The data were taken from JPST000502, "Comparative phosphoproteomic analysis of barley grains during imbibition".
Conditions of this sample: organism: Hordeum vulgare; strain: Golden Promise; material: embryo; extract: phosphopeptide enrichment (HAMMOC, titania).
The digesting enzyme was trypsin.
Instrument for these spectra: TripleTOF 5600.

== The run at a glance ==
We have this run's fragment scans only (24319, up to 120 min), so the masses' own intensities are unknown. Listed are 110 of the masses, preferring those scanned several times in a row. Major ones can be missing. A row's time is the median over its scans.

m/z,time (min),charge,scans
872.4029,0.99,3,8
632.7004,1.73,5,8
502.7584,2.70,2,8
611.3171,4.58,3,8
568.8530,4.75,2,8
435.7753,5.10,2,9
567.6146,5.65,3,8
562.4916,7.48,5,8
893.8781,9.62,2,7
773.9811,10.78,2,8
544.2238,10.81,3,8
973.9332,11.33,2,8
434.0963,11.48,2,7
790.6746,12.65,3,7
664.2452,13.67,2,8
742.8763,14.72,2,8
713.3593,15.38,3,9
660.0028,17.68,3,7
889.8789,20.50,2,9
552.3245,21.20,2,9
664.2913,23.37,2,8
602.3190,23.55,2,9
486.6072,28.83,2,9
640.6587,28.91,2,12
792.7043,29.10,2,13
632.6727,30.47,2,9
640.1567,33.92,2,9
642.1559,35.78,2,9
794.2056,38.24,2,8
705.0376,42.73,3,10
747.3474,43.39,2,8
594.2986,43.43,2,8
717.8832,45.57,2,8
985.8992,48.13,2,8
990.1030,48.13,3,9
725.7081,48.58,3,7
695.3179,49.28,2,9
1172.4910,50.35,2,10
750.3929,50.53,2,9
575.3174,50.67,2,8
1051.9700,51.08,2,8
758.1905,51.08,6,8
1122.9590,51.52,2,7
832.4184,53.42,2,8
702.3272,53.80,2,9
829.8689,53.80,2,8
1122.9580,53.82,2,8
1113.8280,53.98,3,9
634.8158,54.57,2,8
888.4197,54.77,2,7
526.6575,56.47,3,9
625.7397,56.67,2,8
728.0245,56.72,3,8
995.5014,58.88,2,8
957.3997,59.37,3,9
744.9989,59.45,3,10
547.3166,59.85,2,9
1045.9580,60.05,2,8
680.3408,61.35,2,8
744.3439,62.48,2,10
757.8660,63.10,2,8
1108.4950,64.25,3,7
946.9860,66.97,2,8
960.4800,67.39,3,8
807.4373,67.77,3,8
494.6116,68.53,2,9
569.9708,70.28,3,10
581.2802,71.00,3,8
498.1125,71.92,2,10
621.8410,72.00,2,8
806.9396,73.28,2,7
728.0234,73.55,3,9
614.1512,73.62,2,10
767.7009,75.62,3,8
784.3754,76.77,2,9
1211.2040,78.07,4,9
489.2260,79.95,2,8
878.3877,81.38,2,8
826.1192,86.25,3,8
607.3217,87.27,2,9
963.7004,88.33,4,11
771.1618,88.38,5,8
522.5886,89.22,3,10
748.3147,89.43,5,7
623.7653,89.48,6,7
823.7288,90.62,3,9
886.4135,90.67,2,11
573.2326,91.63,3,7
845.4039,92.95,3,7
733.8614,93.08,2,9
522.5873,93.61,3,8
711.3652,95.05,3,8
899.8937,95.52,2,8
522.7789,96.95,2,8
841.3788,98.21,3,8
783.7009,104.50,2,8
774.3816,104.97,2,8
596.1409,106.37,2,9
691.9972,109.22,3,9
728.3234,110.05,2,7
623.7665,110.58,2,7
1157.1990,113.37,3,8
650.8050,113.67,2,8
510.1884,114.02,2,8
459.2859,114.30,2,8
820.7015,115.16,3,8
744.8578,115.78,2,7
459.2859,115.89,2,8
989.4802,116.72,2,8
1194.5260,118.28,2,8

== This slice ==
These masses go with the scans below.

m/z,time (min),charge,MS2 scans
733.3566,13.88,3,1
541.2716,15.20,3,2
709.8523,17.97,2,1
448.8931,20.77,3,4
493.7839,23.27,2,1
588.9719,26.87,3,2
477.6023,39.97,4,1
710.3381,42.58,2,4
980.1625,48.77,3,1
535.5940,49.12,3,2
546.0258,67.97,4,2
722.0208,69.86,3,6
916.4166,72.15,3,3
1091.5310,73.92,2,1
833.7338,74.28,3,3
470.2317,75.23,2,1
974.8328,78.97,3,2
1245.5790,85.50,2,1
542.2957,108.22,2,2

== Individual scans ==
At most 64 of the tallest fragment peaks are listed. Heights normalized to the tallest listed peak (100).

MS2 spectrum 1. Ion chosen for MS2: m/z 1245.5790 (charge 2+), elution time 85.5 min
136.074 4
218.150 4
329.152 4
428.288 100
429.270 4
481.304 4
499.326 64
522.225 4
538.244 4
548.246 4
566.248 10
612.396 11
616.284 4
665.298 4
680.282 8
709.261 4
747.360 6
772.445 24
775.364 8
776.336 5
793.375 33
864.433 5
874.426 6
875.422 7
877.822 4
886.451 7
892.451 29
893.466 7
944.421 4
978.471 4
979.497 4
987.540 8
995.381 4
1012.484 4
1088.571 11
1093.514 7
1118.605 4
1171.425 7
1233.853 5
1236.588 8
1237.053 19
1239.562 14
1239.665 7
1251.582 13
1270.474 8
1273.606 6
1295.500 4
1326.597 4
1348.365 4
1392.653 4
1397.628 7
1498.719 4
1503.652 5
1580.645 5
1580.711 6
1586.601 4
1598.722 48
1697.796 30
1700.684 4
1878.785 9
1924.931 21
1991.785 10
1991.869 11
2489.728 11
Peak identities:
- 136.074: imm Y
- 218.150: y2
- 428.288: y4
- 499.326: y5
- 566.248: b5
- 612.396: y6
- 680.282: b6
- 772.445: y7
- 775.364: b7-18
- 776.336: b7-17
- 793.375: b7
- 874.426: b8-18
- 875.422: b8-17
- 892.451: b8
- 987.540: y9
- 1012.484: y19(2+)
- 1088.571: y10
- 1093.514: b10
- 1236.588: parent-18(2+)
- 1237.053: parent-17(2+)
- 1239.562: y11
- 1251.582: b12
- 1326.597: y12
- 1397.628: y13
- 1503.652: b14
- 1580.711: y15-18
- 1598.722: y15
- 1697.796: y16
- 1700.684: b16-18
- 1878.785: b17
- 1924.931: y18
- 1991.869: b18
Suggested sequence: YTSDVNIVSNASC[+47.9847]TTNC[+57.0215]LAPLAK, 90%

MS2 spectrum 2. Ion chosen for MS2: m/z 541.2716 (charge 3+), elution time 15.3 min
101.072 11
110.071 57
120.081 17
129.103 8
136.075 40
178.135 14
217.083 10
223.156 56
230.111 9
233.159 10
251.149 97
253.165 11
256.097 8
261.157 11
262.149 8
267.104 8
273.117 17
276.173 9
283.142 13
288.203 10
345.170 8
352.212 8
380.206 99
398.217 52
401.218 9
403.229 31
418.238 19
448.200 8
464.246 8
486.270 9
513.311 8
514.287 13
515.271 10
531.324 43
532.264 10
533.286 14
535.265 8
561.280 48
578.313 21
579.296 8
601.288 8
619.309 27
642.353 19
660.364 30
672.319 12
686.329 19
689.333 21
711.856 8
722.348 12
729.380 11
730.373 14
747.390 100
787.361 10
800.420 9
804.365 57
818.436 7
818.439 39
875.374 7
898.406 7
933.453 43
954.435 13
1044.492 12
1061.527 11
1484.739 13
Peak identities:
- 101.072: imm Q
- 110.071: imm H
- 120.081: imm F
- 129.103: y1-18
- 136.075: imm Y
- 217.083: SE internal
- 223.156: a2
- 251.149: b2
- 261.157: LF internal
- 345.170: b5(2+)
- 380.206: b3-18
- 398.217: b3
- 401.218: y3-17
- 418.238: y3
- 513.311: y4-18
- 531.324: y4
- 533.286: a4
- 535.265: parent-18(3+)
- 561.280: b4
- 642.353: y5-18
- 660.364: y5
- 672.319: b5-17
- 686.329: y11(2+)
- 689.333: b5
- 729.380: y6-18
- 730.373: y6-17
- 747.390: y6
- 800.420: y7-18
- 804.365: b6
- 818.436: y7
- 933.453: y8
- 1044.492: y9-17
- 1061.527: y9
- 1484.739: y12
Suggested sequence: HLFYQDASELRDK, 99%

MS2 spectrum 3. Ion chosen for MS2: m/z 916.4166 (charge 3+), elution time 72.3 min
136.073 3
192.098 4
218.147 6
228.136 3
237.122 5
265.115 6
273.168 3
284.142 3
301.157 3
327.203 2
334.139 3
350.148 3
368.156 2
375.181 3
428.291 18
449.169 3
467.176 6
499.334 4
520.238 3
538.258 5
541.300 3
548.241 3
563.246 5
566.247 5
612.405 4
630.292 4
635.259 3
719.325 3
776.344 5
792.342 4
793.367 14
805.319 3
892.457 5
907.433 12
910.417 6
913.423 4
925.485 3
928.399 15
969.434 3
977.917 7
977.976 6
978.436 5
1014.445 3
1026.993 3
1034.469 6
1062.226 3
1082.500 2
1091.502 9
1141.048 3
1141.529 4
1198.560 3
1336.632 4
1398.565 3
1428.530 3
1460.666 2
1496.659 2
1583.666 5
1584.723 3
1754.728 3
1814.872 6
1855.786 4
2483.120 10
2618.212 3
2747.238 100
Relative to scan 1, this peptide measures about 257.08 Da heavier. Recurring here: that scan's b5, b7, b8, y2, y4, y5 and y6. Shifted by that mass, divided by the ion's charge: that scan's y11 to 1496.659, y12 to 1583.666, y15 to 1855.786, y19(2+) to 1141.048.
Peak identities:
- 218.147: y2
- 228.136: NI internal
- 237.122: a2
- 265.115: b2
- 327.203: VNI internal
- 334.139: b3-18
- 428.291: y4
- 449.169: b4-18
- 467.176: b4
- 499.334: y5
- 548.241: b5-18
- 566.247: b5
- 612.405: y6
- 776.344: b7-17
- 792.342: y12(2+)
- 793.367: b7
- 892.457: b8
- 910.417: parent-18(3+)
- 928.399: y15(2+)
- 969.434: y16-17(2+)
- 1034.469: y17(2+)
- 1082.500: y18-18(2+)
- 1091.502: y18(2+)
- 1141.048: y19(2+)
- 1198.560: y20(2+)
- 1336.632: y10
- 1496.659: y11
- 1583.666: y12
- 1855.786: y15
- 2483.120: y21
- 2747.238: parent
Suggested sequence: YTSDVNIVSNASC[+57.0215]TTNC[+305.0682]LAPLAK, 85%

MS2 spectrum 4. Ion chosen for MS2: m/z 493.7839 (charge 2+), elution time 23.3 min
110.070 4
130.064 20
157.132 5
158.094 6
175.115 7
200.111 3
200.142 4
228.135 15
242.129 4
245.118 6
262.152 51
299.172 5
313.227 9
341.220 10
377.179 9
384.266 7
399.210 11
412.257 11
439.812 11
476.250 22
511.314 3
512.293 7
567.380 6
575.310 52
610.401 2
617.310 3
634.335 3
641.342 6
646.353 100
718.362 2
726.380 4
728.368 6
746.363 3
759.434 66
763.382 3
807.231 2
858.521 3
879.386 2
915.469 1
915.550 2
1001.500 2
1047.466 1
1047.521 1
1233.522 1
Peak identities:
- 158.094: y1-17
- 200.142: a3
- 228.135: b3
- 262.152: y2
- 313.227: a4
- 341.220: b4
- 377.179: y3
- 412.257: b5
- 476.250: y4
- 575.310: y5
- 610.401: b7
- 646.353: y6
- 759.434: y7
- 858.521: y8
Suggested sequence: AGVLAVVDSR, 99%

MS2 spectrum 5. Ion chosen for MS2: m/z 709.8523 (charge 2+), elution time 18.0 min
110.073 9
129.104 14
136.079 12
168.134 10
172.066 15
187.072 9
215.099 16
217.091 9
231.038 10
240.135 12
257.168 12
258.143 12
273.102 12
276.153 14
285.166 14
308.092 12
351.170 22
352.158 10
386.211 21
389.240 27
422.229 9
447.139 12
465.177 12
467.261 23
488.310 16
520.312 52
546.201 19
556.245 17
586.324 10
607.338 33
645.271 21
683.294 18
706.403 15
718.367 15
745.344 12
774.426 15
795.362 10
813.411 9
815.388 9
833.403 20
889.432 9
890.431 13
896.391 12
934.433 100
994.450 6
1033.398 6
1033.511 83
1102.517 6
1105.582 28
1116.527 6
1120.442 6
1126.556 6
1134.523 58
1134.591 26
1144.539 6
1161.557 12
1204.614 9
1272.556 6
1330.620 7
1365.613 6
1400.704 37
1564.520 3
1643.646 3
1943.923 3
Peak identities:
- 129.104: y1-18
- 258.143: y2-18
- 276.153: y2
- 351.170: y6-17(2+)
- 386.211: b4
- 389.240: y3
- 447.139: TDDD internal
- 467.261: b5-18
- 488.310: y4
- 586.324: b6
- 718.367: y6
- 815.388: y7-18
- 833.403: y7
- 934.433: y8
- 1033.511: y9
- 1116.527: y10-18
Suggested sequence: GNLTVTDDDVIEK, 99%

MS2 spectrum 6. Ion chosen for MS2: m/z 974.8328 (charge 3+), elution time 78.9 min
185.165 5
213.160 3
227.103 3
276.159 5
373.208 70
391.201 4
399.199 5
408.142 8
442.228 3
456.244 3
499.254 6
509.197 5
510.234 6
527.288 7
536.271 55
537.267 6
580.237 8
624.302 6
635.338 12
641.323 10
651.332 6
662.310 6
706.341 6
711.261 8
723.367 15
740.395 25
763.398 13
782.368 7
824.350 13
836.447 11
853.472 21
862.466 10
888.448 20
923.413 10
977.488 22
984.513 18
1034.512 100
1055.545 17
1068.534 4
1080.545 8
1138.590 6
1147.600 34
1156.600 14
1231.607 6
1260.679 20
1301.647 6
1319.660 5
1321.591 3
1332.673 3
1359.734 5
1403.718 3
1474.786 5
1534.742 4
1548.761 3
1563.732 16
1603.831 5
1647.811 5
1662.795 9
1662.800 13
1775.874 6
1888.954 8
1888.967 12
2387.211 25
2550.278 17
Peak identities:
- 185.165: a2
- 213.160: b2
- 227.103: PE internal
- 276.159: y2
- 373.208: y3
- 399.199: NANV internal
- 408.142: YED internal
- 442.228: DVQV internal
- 456.244: b4
- 527.288: b5
- 536.271: y4
- 624.302: b6-17
- 635.338: y5
- 641.323: b6
- 723.367: b7-17
- 740.395: b7
- 763.398: y6
- 836.447: b8-17
- 853.472: b8
- 862.466: y7
- 977.488: y8
- 984.513: b9
- 1034.512: y9
- 1055.545: b10
- 1138.590: b11-18
- 1147.600: y10
- 1156.600: b11
- 1260.679: y11
- 1301.647: b12-18
- 1319.660: b12
- 1359.734: y12
- 1474.786: y13
- 1563.732: b14
- 1603.831: y14
- 1662.800: b15
- 1775.874: b16
- 1888.967: b17
- 2387.211: b22
- 2550.278: b23
Suggested sequence: VIENANVIMATYEDVLLGDVQVYPEK, 99%

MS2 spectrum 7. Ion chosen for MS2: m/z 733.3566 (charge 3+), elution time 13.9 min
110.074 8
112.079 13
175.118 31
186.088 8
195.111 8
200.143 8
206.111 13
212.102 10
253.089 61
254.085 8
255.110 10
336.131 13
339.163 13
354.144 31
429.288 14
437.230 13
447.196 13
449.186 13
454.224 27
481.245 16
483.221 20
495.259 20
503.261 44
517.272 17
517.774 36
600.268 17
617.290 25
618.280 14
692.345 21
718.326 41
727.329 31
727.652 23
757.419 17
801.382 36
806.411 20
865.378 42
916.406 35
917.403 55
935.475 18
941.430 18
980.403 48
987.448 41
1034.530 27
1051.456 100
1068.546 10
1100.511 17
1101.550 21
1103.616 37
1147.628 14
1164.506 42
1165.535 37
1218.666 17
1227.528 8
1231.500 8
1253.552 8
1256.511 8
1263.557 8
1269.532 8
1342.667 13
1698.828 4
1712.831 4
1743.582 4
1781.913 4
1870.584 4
Peak identities:
- 175.118: y1
- 195.111: y3(2+)
- 253.089: b2
- 336.131: b3-18
- 354.144: b3
- 503.261: y5
- 517.774: b9(2+)
- 600.268: y6-17
- 617.290: y6
- 801.382: y15-18(2+)
- 806.411: b7
- 865.378: y8
- 935.475: b8
- 980.403: y9
- 987.448: y10-64
- 1034.530: b9
- 1051.456: y10
- 1147.628: b10
- 1218.666: b11
- 1698.828: y16-18
Suggested sequence: DHTKPVQQ[+0.9840]VLADM[+15.9949]TNGGVDR, 80% / DHTKPVQ[+0.9840]QVLADM[+15.9949]TNGGVDR, 10%

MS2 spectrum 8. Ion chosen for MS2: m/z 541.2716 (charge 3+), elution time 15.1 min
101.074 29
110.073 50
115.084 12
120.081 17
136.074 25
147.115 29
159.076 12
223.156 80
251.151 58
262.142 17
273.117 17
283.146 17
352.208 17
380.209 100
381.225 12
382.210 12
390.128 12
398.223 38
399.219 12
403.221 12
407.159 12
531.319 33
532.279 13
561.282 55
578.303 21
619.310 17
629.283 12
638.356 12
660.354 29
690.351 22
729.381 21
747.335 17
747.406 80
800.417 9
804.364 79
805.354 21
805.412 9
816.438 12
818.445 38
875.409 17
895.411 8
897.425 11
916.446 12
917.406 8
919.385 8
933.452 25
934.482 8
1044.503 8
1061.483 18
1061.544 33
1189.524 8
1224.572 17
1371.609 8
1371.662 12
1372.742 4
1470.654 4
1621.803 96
Same precursor as scan 2 and at about the same time. The peaks in common include scan 2's b3, b4, b6, y4, y6, y7, y8 and y9.
Peak identities:
- 110.073: imm H
- 120.081: imm F
- 136.074: imm Y
- 147.115: y1
- 159.076: AS internal
- 223.156: a2
- 251.151: b2
- 262.142: y2
- 380.209: b3-18
- 398.223: b3
- 407.159: YQD internal
- 531.319: y4
- 561.282: b4
- 729.381: y6-18
- 747.406: y6
- 800.417: y7-18
- 804.364: b6
- 818.445: y7
- 875.409: b7
- 916.446: y8-17
- 933.452: y8
- 1044.503: y9-17
- 1061.544: y9
- 1224.572: y10
- 1371.662: y11
- 1621.803: parent
Suggested sequence: HLFYQDASELRDK, 99%

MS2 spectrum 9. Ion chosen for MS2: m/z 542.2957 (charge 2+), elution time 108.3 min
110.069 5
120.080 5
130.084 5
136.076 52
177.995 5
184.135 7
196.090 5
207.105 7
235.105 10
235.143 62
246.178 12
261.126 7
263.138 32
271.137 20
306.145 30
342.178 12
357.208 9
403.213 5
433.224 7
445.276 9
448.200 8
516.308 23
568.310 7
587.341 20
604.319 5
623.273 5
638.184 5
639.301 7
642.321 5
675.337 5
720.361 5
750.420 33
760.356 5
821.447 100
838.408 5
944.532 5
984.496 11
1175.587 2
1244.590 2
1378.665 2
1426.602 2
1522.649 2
Peak identities:
- 130.084: y1-17
- 136.076: imm Y
- 235.105: YA internal
- 235.143: a2
- 246.178: y2
- 263.138: b2
- 271.137: AAQ internal
- 357.208: y3-17
- 445.276: y4
- 516.308: y5
- 587.341: y6
- 639.301: b6
- 750.420: y7
- 821.447: y8
- 838.408: b8
- 984.496: y9
Suggested sequence: VYAYAAAQVK, 99%

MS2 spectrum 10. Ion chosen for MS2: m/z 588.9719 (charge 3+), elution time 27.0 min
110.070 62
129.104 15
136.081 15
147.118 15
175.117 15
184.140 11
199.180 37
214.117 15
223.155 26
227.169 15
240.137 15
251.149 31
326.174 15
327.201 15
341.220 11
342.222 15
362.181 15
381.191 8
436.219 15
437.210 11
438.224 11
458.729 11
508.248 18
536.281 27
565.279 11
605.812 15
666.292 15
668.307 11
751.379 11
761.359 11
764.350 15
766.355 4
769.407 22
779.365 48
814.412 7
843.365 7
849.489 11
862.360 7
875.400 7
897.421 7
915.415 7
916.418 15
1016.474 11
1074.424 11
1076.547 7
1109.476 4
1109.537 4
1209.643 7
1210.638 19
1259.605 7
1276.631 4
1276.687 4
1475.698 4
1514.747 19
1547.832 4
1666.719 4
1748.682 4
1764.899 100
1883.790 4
Peak identities:
- 110.070: imm H
- 223.155: a2
- 251.149: b2
- 362.181: b3-18
- 437.210: b4
- 508.248: b9(2+)
- 536.281: b5
- 565.279: b10(2+)
- 761.359: b7-18
- 779.365: b7
- 814.412: y14(2+)
- 849.489: y7
- 916.418: b8
- 1259.605: b11-17
- 1276.631: b11
- 1514.747: y13
- 1764.899: parent
Suggested sequence: HLEGVQDHVNFTLQK, 99%

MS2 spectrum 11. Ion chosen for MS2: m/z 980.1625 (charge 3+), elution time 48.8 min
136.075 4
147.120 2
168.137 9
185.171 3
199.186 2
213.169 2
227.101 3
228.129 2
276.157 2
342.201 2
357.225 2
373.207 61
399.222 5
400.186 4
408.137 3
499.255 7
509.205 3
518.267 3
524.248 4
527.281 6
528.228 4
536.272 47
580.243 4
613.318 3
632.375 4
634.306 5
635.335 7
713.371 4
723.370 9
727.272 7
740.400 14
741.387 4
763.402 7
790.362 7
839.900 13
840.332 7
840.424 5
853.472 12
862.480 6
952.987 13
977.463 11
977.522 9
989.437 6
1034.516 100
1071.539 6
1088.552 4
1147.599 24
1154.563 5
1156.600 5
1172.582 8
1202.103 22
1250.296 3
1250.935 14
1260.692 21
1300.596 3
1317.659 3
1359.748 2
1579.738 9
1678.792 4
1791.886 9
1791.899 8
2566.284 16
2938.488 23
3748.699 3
Compared with scan 6, this peptide measures about 15.99 Da heavier. Shared peaks include that scan's y4, y5, y6, y7, y9, y10, y11 and y12. Shifted by that mass: scan 6's b10 to 1071.539, b11 to 1172.582, b14 to 1579.738, b15 to 1678.792, b16 to 1791.886.
Peak identities:
- 136.075: imm Y
- 227.101: PE internal
- 276.157: y2
- 342.201: b3
- 373.207: y3
- 399.222: LLGD internal
- 518.267: y4-18
- 527.281: b5
- 536.272: y4
- 635.335: y5
- 723.370: b7-17
- 740.400: b7
- 763.402: y6
- 853.472: b8
- 862.480: y7
- 1034.516: y9
- 1071.539: b10
- 1147.599: y10
- 1172.582: b11
- 1260.692: y11
- 1317.659: b12-18
- 1359.748: y12
- 1579.738: b14
- 1678.792: b15
- 1791.886: b16
- 2566.284: b23
- 2938.488: parent
Suggested sequence: VIENANVIM[+15.9949]ATYEDVLLGDVQVYPEK, 99%

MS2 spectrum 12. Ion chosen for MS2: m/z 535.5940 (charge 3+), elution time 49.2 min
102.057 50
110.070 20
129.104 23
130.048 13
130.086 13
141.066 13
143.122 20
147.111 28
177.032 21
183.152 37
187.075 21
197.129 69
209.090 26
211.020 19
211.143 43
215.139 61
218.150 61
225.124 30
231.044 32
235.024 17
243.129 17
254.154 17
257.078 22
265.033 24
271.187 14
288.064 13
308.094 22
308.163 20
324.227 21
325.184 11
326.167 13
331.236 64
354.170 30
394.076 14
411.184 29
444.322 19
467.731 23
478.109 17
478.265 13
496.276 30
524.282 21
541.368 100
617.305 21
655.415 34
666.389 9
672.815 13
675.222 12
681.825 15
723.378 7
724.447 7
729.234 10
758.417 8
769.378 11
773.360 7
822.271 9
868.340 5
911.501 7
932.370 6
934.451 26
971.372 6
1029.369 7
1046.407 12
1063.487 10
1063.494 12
Peak identities:
- 102.057: a1
- 129.104: y1-18
- 130.086: y1-17
- 147.111: y1
- 183.152: PI-28 internal
- 211.143: PI internal
- 215.139: a2
- 218.150: y2
- 225.124: b2-18
- 271.187: y5(2+)
- 324.227: PII internal
- 331.236: y3
- 354.170: b3-18
- 411.184: b4-18
- 444.322: y4
- 524.282: b5-18
- 541.368: y5
- 617.305: y9(2+)
- 655.415: y6
- 672.815: y10-18(2+)
- 681.825: y10(2+)
- 1046.407: b7-18
- 1063.494: y7
Suggested sequence: ELEGIC[+305.0682]NPIIAK, 45% / ELEGLC[+305.0682]NPIIAK, 45%

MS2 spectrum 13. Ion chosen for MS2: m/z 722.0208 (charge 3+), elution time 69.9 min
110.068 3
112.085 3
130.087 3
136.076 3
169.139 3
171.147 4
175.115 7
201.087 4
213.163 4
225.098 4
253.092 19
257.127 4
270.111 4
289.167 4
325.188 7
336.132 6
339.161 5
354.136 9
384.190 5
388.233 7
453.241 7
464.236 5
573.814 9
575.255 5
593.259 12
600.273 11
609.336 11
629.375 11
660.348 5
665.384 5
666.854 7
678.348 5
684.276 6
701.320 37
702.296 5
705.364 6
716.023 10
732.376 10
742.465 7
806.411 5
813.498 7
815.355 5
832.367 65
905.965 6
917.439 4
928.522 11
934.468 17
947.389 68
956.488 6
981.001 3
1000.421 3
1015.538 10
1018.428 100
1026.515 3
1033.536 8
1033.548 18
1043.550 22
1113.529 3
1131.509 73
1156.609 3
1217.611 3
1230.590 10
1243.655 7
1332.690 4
Peak identities:
- 175.115: y1
- 225.098: a2
- 253.092: b2
- 257.127: QQ internal
- 325.188: PVQ internal
- 336.132: b3-18
- 354.136: b3
- 573.814: b10(2+)
- 600.273: y6
- 609.336: b11(2+)
- 660.348: b6-18
- 666.854: b12(2+)
- 678.348: b6
- 701.320: y7
- 716.023: parent-18(3+)
- 732.376: b13(2+)
- 806.411: b7
- 832.367: y8
- 905.965: y17(2+)
- 917.439: b8-17
- 934.468: b8
- 947.389: y9
- 956.488: y18(2+)
- 1000.421: y10-18
- 1015.538: b9-18
- 1018.428: y10
- 1033.548: b9
- 1131.509: y11
- 1230.590: y12
- 1332.690: b12
Suggested sequence: DHTKPVQQVLADMTN[-17.0265]GGVDR, 70%

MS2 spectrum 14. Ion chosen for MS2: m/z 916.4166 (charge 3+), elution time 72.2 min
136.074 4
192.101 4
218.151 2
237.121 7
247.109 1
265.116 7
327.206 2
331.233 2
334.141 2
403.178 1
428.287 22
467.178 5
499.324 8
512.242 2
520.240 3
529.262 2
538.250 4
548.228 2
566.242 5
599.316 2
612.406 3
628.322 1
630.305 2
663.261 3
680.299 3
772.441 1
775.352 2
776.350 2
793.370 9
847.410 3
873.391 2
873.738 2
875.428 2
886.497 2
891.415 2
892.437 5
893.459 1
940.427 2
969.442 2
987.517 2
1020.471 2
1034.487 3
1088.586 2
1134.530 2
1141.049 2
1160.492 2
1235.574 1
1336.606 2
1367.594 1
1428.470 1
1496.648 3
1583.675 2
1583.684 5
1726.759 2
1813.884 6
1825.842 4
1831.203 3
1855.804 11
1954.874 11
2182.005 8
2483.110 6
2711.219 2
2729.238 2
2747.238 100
The same precursor as scan 3 and at about the same time. A modification may sit on another residue here, which would move the fragments between the two sites. Shared peaks include scan 3's y5, y6, y11, y12, y15, y17(2+), y19(2+) and y21.
Peak identities:
- 136.074: imm Y
- 218.151: y2
- 237.121: a2
- 247.109: b2-18
- 265.116: b2
- 327.206: VNI internal
- 331.233: y3
- 334.141: b3-18
- 428.287: y4
- 467.178: b4
- 499.324: y5
- 538.250: a5
- 548.228: b5-18
- 566.242: b5
- 612.406: y6
- 663.261: b6-17
- 680.299: b6
- 772.441: y7
- 775.352: b7-18
- 776.350: b7-17
- 793.370: b7
- 875.428: b8-17
- 886.497: y8
- 892.437: b8
- 969.442: y16-17(2+)
- 987.517: y9
- 1034.487: y17(2+)
- 1088.586: y10
- 1141.049: y19(2+)
- 1496.648: y11
- 1583.684: y12
- 1855.804: y15
- 1954.874: y16
- 2182.005: y18
- 2483.110: y21
- 2747.238: parent
Suggested sequence: YTSDVNIVSNASC[+305.0682]TTNC[+57.0215]LAPLAK, 90%

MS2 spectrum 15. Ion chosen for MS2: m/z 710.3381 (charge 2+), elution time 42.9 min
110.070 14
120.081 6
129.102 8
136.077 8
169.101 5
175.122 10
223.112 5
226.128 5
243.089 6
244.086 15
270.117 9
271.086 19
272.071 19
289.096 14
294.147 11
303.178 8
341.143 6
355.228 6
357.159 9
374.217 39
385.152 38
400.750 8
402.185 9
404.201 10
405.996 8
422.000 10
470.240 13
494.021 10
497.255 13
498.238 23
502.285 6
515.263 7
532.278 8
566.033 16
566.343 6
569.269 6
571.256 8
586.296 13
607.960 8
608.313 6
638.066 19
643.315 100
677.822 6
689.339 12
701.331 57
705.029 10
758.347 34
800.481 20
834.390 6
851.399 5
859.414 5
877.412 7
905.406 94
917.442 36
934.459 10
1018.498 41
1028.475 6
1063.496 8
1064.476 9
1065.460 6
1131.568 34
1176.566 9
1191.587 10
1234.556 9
Peak identities:
- 120.081: imm F
- 175.122: y1
- 271.086: b2-18
- 272.071: b2-17
- 289.096: b2
- 303.178: y3
- 341.143: GPDA internal
- 374.217: y4
- 385.152: b3-17
- 402.185: b3
- 497.255: b4-18
- 498.238: b4-17
- 515.263: b4
- 569.269: y6-17
- 586.296: y6
- 643.315: y7
- 701.331: parent-18(2+)
- 758.347: y8
- 834.390: b7
- 905.406: y9
- 1018.498: y10
- 1131.568: y11
Suggested sequence: QC[+57.0215]LIFDGPDAGAR, 99%

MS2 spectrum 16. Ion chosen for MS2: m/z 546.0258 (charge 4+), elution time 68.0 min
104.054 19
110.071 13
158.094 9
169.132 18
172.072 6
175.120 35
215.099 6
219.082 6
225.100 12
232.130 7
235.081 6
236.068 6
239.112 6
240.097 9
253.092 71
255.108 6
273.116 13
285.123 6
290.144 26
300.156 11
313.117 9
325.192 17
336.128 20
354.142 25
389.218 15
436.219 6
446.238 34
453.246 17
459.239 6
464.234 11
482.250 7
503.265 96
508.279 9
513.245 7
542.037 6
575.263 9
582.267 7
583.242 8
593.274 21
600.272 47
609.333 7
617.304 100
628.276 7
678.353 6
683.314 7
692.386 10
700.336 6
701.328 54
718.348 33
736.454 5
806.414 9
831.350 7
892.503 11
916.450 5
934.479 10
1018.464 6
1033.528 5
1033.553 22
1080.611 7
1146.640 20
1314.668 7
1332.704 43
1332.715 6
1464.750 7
Peak identities:
- 104.054: imm M
- 110.071: imm H
- 158.094: y1-17
- 172.072: NG internal
- 175.120: y1
- 225.100: a2
- 235.081: b2-18
- 253.092: b2
- 273.116: y2-17
- 290.144: y2
- 300.156: LAD internal
- 336.128: b3-18
- 354.142: b3
- 389.218: y3
- 446.238: y4
- 453.246: PVQQ internal
- 464.234: b4-18
- 503.265: y5
- 508.279: b9-18(2+)
- 600.272: y6-17
- 609.333: b11(2+)
- 617.304: y6
- 678.353: b6
- 700.336: y7-18
- 701.328: y7-17
- 718.348: y7
- 806.414: b7
- 916.450: b8-18
- 934.479: b8
- 1033.528: y19(2+)
- 1033.553: b9
- 1146.640: b10
- 1314.668: b12-18
- 1332.704: b12
Suggested sequence: DHTKPVQQVLADMTNGGVDR, 99%

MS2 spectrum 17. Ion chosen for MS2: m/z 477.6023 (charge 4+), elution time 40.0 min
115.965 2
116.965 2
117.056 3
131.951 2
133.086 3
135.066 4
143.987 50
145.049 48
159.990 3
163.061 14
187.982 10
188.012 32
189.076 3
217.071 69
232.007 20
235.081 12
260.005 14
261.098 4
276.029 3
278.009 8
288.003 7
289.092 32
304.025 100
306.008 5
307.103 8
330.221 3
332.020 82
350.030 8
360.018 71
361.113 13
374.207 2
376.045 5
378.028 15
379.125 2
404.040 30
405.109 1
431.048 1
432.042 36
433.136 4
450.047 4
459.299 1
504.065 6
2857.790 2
Peak identities: none made
Suggested sequence: none found

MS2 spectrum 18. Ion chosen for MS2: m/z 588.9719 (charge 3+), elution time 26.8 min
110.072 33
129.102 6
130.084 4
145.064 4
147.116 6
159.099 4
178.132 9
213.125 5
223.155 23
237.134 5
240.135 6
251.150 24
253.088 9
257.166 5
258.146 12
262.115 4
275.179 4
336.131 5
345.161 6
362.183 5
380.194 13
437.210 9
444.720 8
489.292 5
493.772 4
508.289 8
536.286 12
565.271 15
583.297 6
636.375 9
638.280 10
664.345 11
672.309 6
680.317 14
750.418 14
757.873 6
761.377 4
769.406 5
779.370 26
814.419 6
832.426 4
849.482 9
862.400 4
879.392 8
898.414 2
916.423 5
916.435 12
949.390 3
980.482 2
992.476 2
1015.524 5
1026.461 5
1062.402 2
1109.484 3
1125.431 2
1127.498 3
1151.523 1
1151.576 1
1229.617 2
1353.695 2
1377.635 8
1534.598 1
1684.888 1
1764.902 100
The same precursor as scan 10 and at about the same time. The peaks in common include scan 10's b2, b4, b5, b7, b8, b10(2+), y7 and y14(2+).
Peak identities:
- 110.072: imm H
- 129.102: y1-18
- 130.084: y1-17
- 147.116: y1
- 223.155: a2
- 237.134: HV internal
- 251.150: b2
- 258.146: y2-17
- 362.183: b3-18
- 380.194: b3
- 437.210: b4
- 493.772: y8(2+)
- 508.289: a5
- 536.286: b5
- 565.271: b10(2+)
- 583.297: parent-17(3+)
- 636.375: y5
- 664.345: b6
- 680.317: b12-18(2+)
- 750.418: y6
- 757.873: y13(2+)
- 779.370: b7
- 814.419: y14(2+)
- 849.482: y7
- 898.414: b8-18
- 916.423: b8
- 1229.617: y10
- 1377.635: b12
- 1764.902: parent
Suggested sequence: HLEGVQDHVNFTLQK, 99%

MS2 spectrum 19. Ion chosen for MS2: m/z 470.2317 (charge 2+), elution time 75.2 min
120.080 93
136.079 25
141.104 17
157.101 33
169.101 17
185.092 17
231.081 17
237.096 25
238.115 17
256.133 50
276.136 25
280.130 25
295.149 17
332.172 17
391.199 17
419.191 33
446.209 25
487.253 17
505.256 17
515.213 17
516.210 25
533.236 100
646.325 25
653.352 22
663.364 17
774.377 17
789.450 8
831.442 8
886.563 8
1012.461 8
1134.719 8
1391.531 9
Peak identities:
- 120.080: imm F
- 185.092: b2
- 238.115: b3-18
- 256.133: b3
- 276.136: y2-18
- 391.199: a4
- 419.191: b4
- 516.210: b5-17
- 533.236: b5
- 646.325: b6
- 774.377: b7
Suggested sequence: SPAYNIQF, 99%

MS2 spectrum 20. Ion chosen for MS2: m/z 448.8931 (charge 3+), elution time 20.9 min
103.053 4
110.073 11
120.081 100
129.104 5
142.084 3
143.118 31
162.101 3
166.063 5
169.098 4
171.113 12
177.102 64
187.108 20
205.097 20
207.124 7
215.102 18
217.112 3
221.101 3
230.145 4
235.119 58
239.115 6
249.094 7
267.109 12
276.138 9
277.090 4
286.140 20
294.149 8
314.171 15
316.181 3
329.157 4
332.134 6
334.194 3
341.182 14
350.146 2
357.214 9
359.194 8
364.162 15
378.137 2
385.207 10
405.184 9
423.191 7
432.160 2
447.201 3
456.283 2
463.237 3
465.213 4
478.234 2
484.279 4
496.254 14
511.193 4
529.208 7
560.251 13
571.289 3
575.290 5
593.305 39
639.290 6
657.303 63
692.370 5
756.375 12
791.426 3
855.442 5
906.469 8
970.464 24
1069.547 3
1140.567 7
Peak identities:
- 110.073: imm H
- 120.081: imm F
- 129.104: y1-18
- 143.118: AV-28 internal
- 171.113: AV internal
- 177.102: a2
- 187.108: VD-28 internal
- 205.097: b2
- 207.124: PH-28 internal
- 215.102: VD internal
- 235.119: PH internal
- 239.115: HE-28 internal
- 267.109: HE internal
- 276.138: b3
- 286.140: AVD internal
- 294.149: y2
- 314.171: VDV internal
- 329.157: y5(2+)
- 359.194: y3-64
- 364.162: PHE internal
- 385.207: AVDV internal
- 405.184: y3-18
- 423.191: y3
- 496.254: y4-64
- 560.251: y4
- 571.289: b6-18
- 593.305: y5-64
- 639.290: y5-18
- 657.303: y5
- 692.370: y6-64
- 756.375: y6
- 855.442: y7
- 906.469: y8-64
- 970.464: y8
- 1069.547: y9
- 1140.567: y10
Suggested sequence: GFAVDVVPHEM[+15.9949]K, 99%

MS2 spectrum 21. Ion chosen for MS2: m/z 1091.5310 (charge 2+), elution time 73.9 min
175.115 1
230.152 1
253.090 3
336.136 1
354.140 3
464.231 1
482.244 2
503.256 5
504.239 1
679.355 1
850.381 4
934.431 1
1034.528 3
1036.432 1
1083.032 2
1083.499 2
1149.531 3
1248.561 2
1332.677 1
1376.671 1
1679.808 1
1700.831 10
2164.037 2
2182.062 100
Relative to scan 16, this peptide measures about 0.97 Da heavier. Recurring here: that scan's b2, b3, b12 and y5.
Peak identities:
- 253.090: b2
- 336.136: b3-18
- 354.140: b3
- 464.231: b4-18
- 482.244: b4
- 503.256: y5
- 850.381: y8
- 1036.432: y10
- 1083.032: parent-17(2+)
- 1149.531: y11
- 1332.677: b12
- 1376.671: y13
- 1679.808: b15
- 1700.831: y16
- 2182.062: parent
Suggested sequence: DHTKPVQQVLADMTN[+0.9840]GGVDR, 85%

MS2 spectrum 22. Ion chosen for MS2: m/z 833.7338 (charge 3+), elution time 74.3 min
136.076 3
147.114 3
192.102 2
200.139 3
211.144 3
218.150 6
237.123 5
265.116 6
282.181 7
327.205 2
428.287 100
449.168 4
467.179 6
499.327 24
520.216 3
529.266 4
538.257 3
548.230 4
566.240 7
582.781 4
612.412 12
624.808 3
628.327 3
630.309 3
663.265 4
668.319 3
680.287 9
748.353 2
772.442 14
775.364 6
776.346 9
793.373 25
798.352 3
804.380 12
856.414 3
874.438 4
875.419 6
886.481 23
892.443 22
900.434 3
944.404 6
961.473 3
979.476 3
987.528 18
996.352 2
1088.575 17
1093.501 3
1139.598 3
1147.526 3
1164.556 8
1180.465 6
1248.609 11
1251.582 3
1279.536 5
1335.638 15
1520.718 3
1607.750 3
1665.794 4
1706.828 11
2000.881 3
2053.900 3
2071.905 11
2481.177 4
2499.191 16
Against scan 1, this peptide measures about 9.04 Da heavier. The peaks in common include scan 1's b12, y2, y4, y5, y6, y7, y9 and y10. Moved by the same mass: scan 1's b18 to 2000.881, y11 to 1248.609, y12 to 1335.638, y15 to 1607.750, y16 to 1706.828.
Peak identities:
- 136.076: imm Y
- 147.114: y1
- 200.139: y2-18
- 211.144: PL internal
- 218.150: y2
- 237.123: a2
- 265.116: b2
- 282.181: LAP internal
- 327.205: VNI internal
- 428.287: y4
- 449.168: b4-18
- 467.179: b4
- 499.327: y5
- 548.230: b5-18
- 566.240: b5
- 612.412: y6
- 624.808: y11(2+)
- 663.265: b6-17
- 668.319: y12(2+)
- 680.287: b6
- 772.442: y7
- 775.364: b7-18
- 776.346: b7-17
- 793.373: b7
- 804.380: y15(2+)
- 874.438: b8-18
- 875.419: b8-17
- 886.481: y8
- 892.443: b8
- 961.473: b9-18
- 979.476: b9
- 987.528: y9
- 1088.575: y10
- 1093.501: b10
- 1147.526: b11-17
- 1164.556: b11
- 1248.609: y11
- 1251.582: b12
- 1335.638: y12
- 1520.718: y14
- 1607.750: y15
- 1706.828: y16
- 2000.881: b18
- 2053.900: b19-18
- 2071.905: b19
- 2499.191: parent
Suggested sequence: YTSDVNIVSNASC[+57.0215]TTNC[+57.0215]LAPLAK, 99%

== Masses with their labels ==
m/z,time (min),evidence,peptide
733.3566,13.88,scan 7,DHTKPVQQ[+0.9840]VLADM[+15.9949]TNGGVDR (site uncertain)
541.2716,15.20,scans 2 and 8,HLFYQDASELRDK
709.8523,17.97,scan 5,GNLTVTDDDVIEK
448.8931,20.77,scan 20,GFAVDVVPHEM[+15.9949]K
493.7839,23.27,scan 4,AGVLAVVDSR
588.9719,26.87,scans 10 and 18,HLEGVQDHVNFTLQK
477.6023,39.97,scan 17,unassigned
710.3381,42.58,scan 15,QC[+57.0215]LIFDGPDAGAR
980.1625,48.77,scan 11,VIENANVIM[+15.9949]ATYEDVLLGDVQVYPEK
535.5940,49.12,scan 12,ELEGIC[+305.0682]NPIIAK (I or L uncertain)
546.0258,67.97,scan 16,DHTKPVQQVLADMTNGGVDR
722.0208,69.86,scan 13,DHTKPVQQVLADMTN[-17.0265]GGVDR (uncertain)
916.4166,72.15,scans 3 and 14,YTSDVNIVSNASC[+305.0682]TTNC[+57.0215]LAPLAK
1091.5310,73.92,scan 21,DHTKPVQQVLADMTN[+0.9840]GGVDR
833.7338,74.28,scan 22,YTSDVNIVSNASC[+57.0215]TTNC[+57.0215]LAPLAK
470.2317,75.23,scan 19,SPAYNIQF
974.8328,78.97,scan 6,VIENANVIMATYEDVLLGDVQVYPEK
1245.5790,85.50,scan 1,YTSDVNIVSNASC[+47.9847]TTNC[+57.0215]LAPLAK
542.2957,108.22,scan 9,VYAYAAAQVK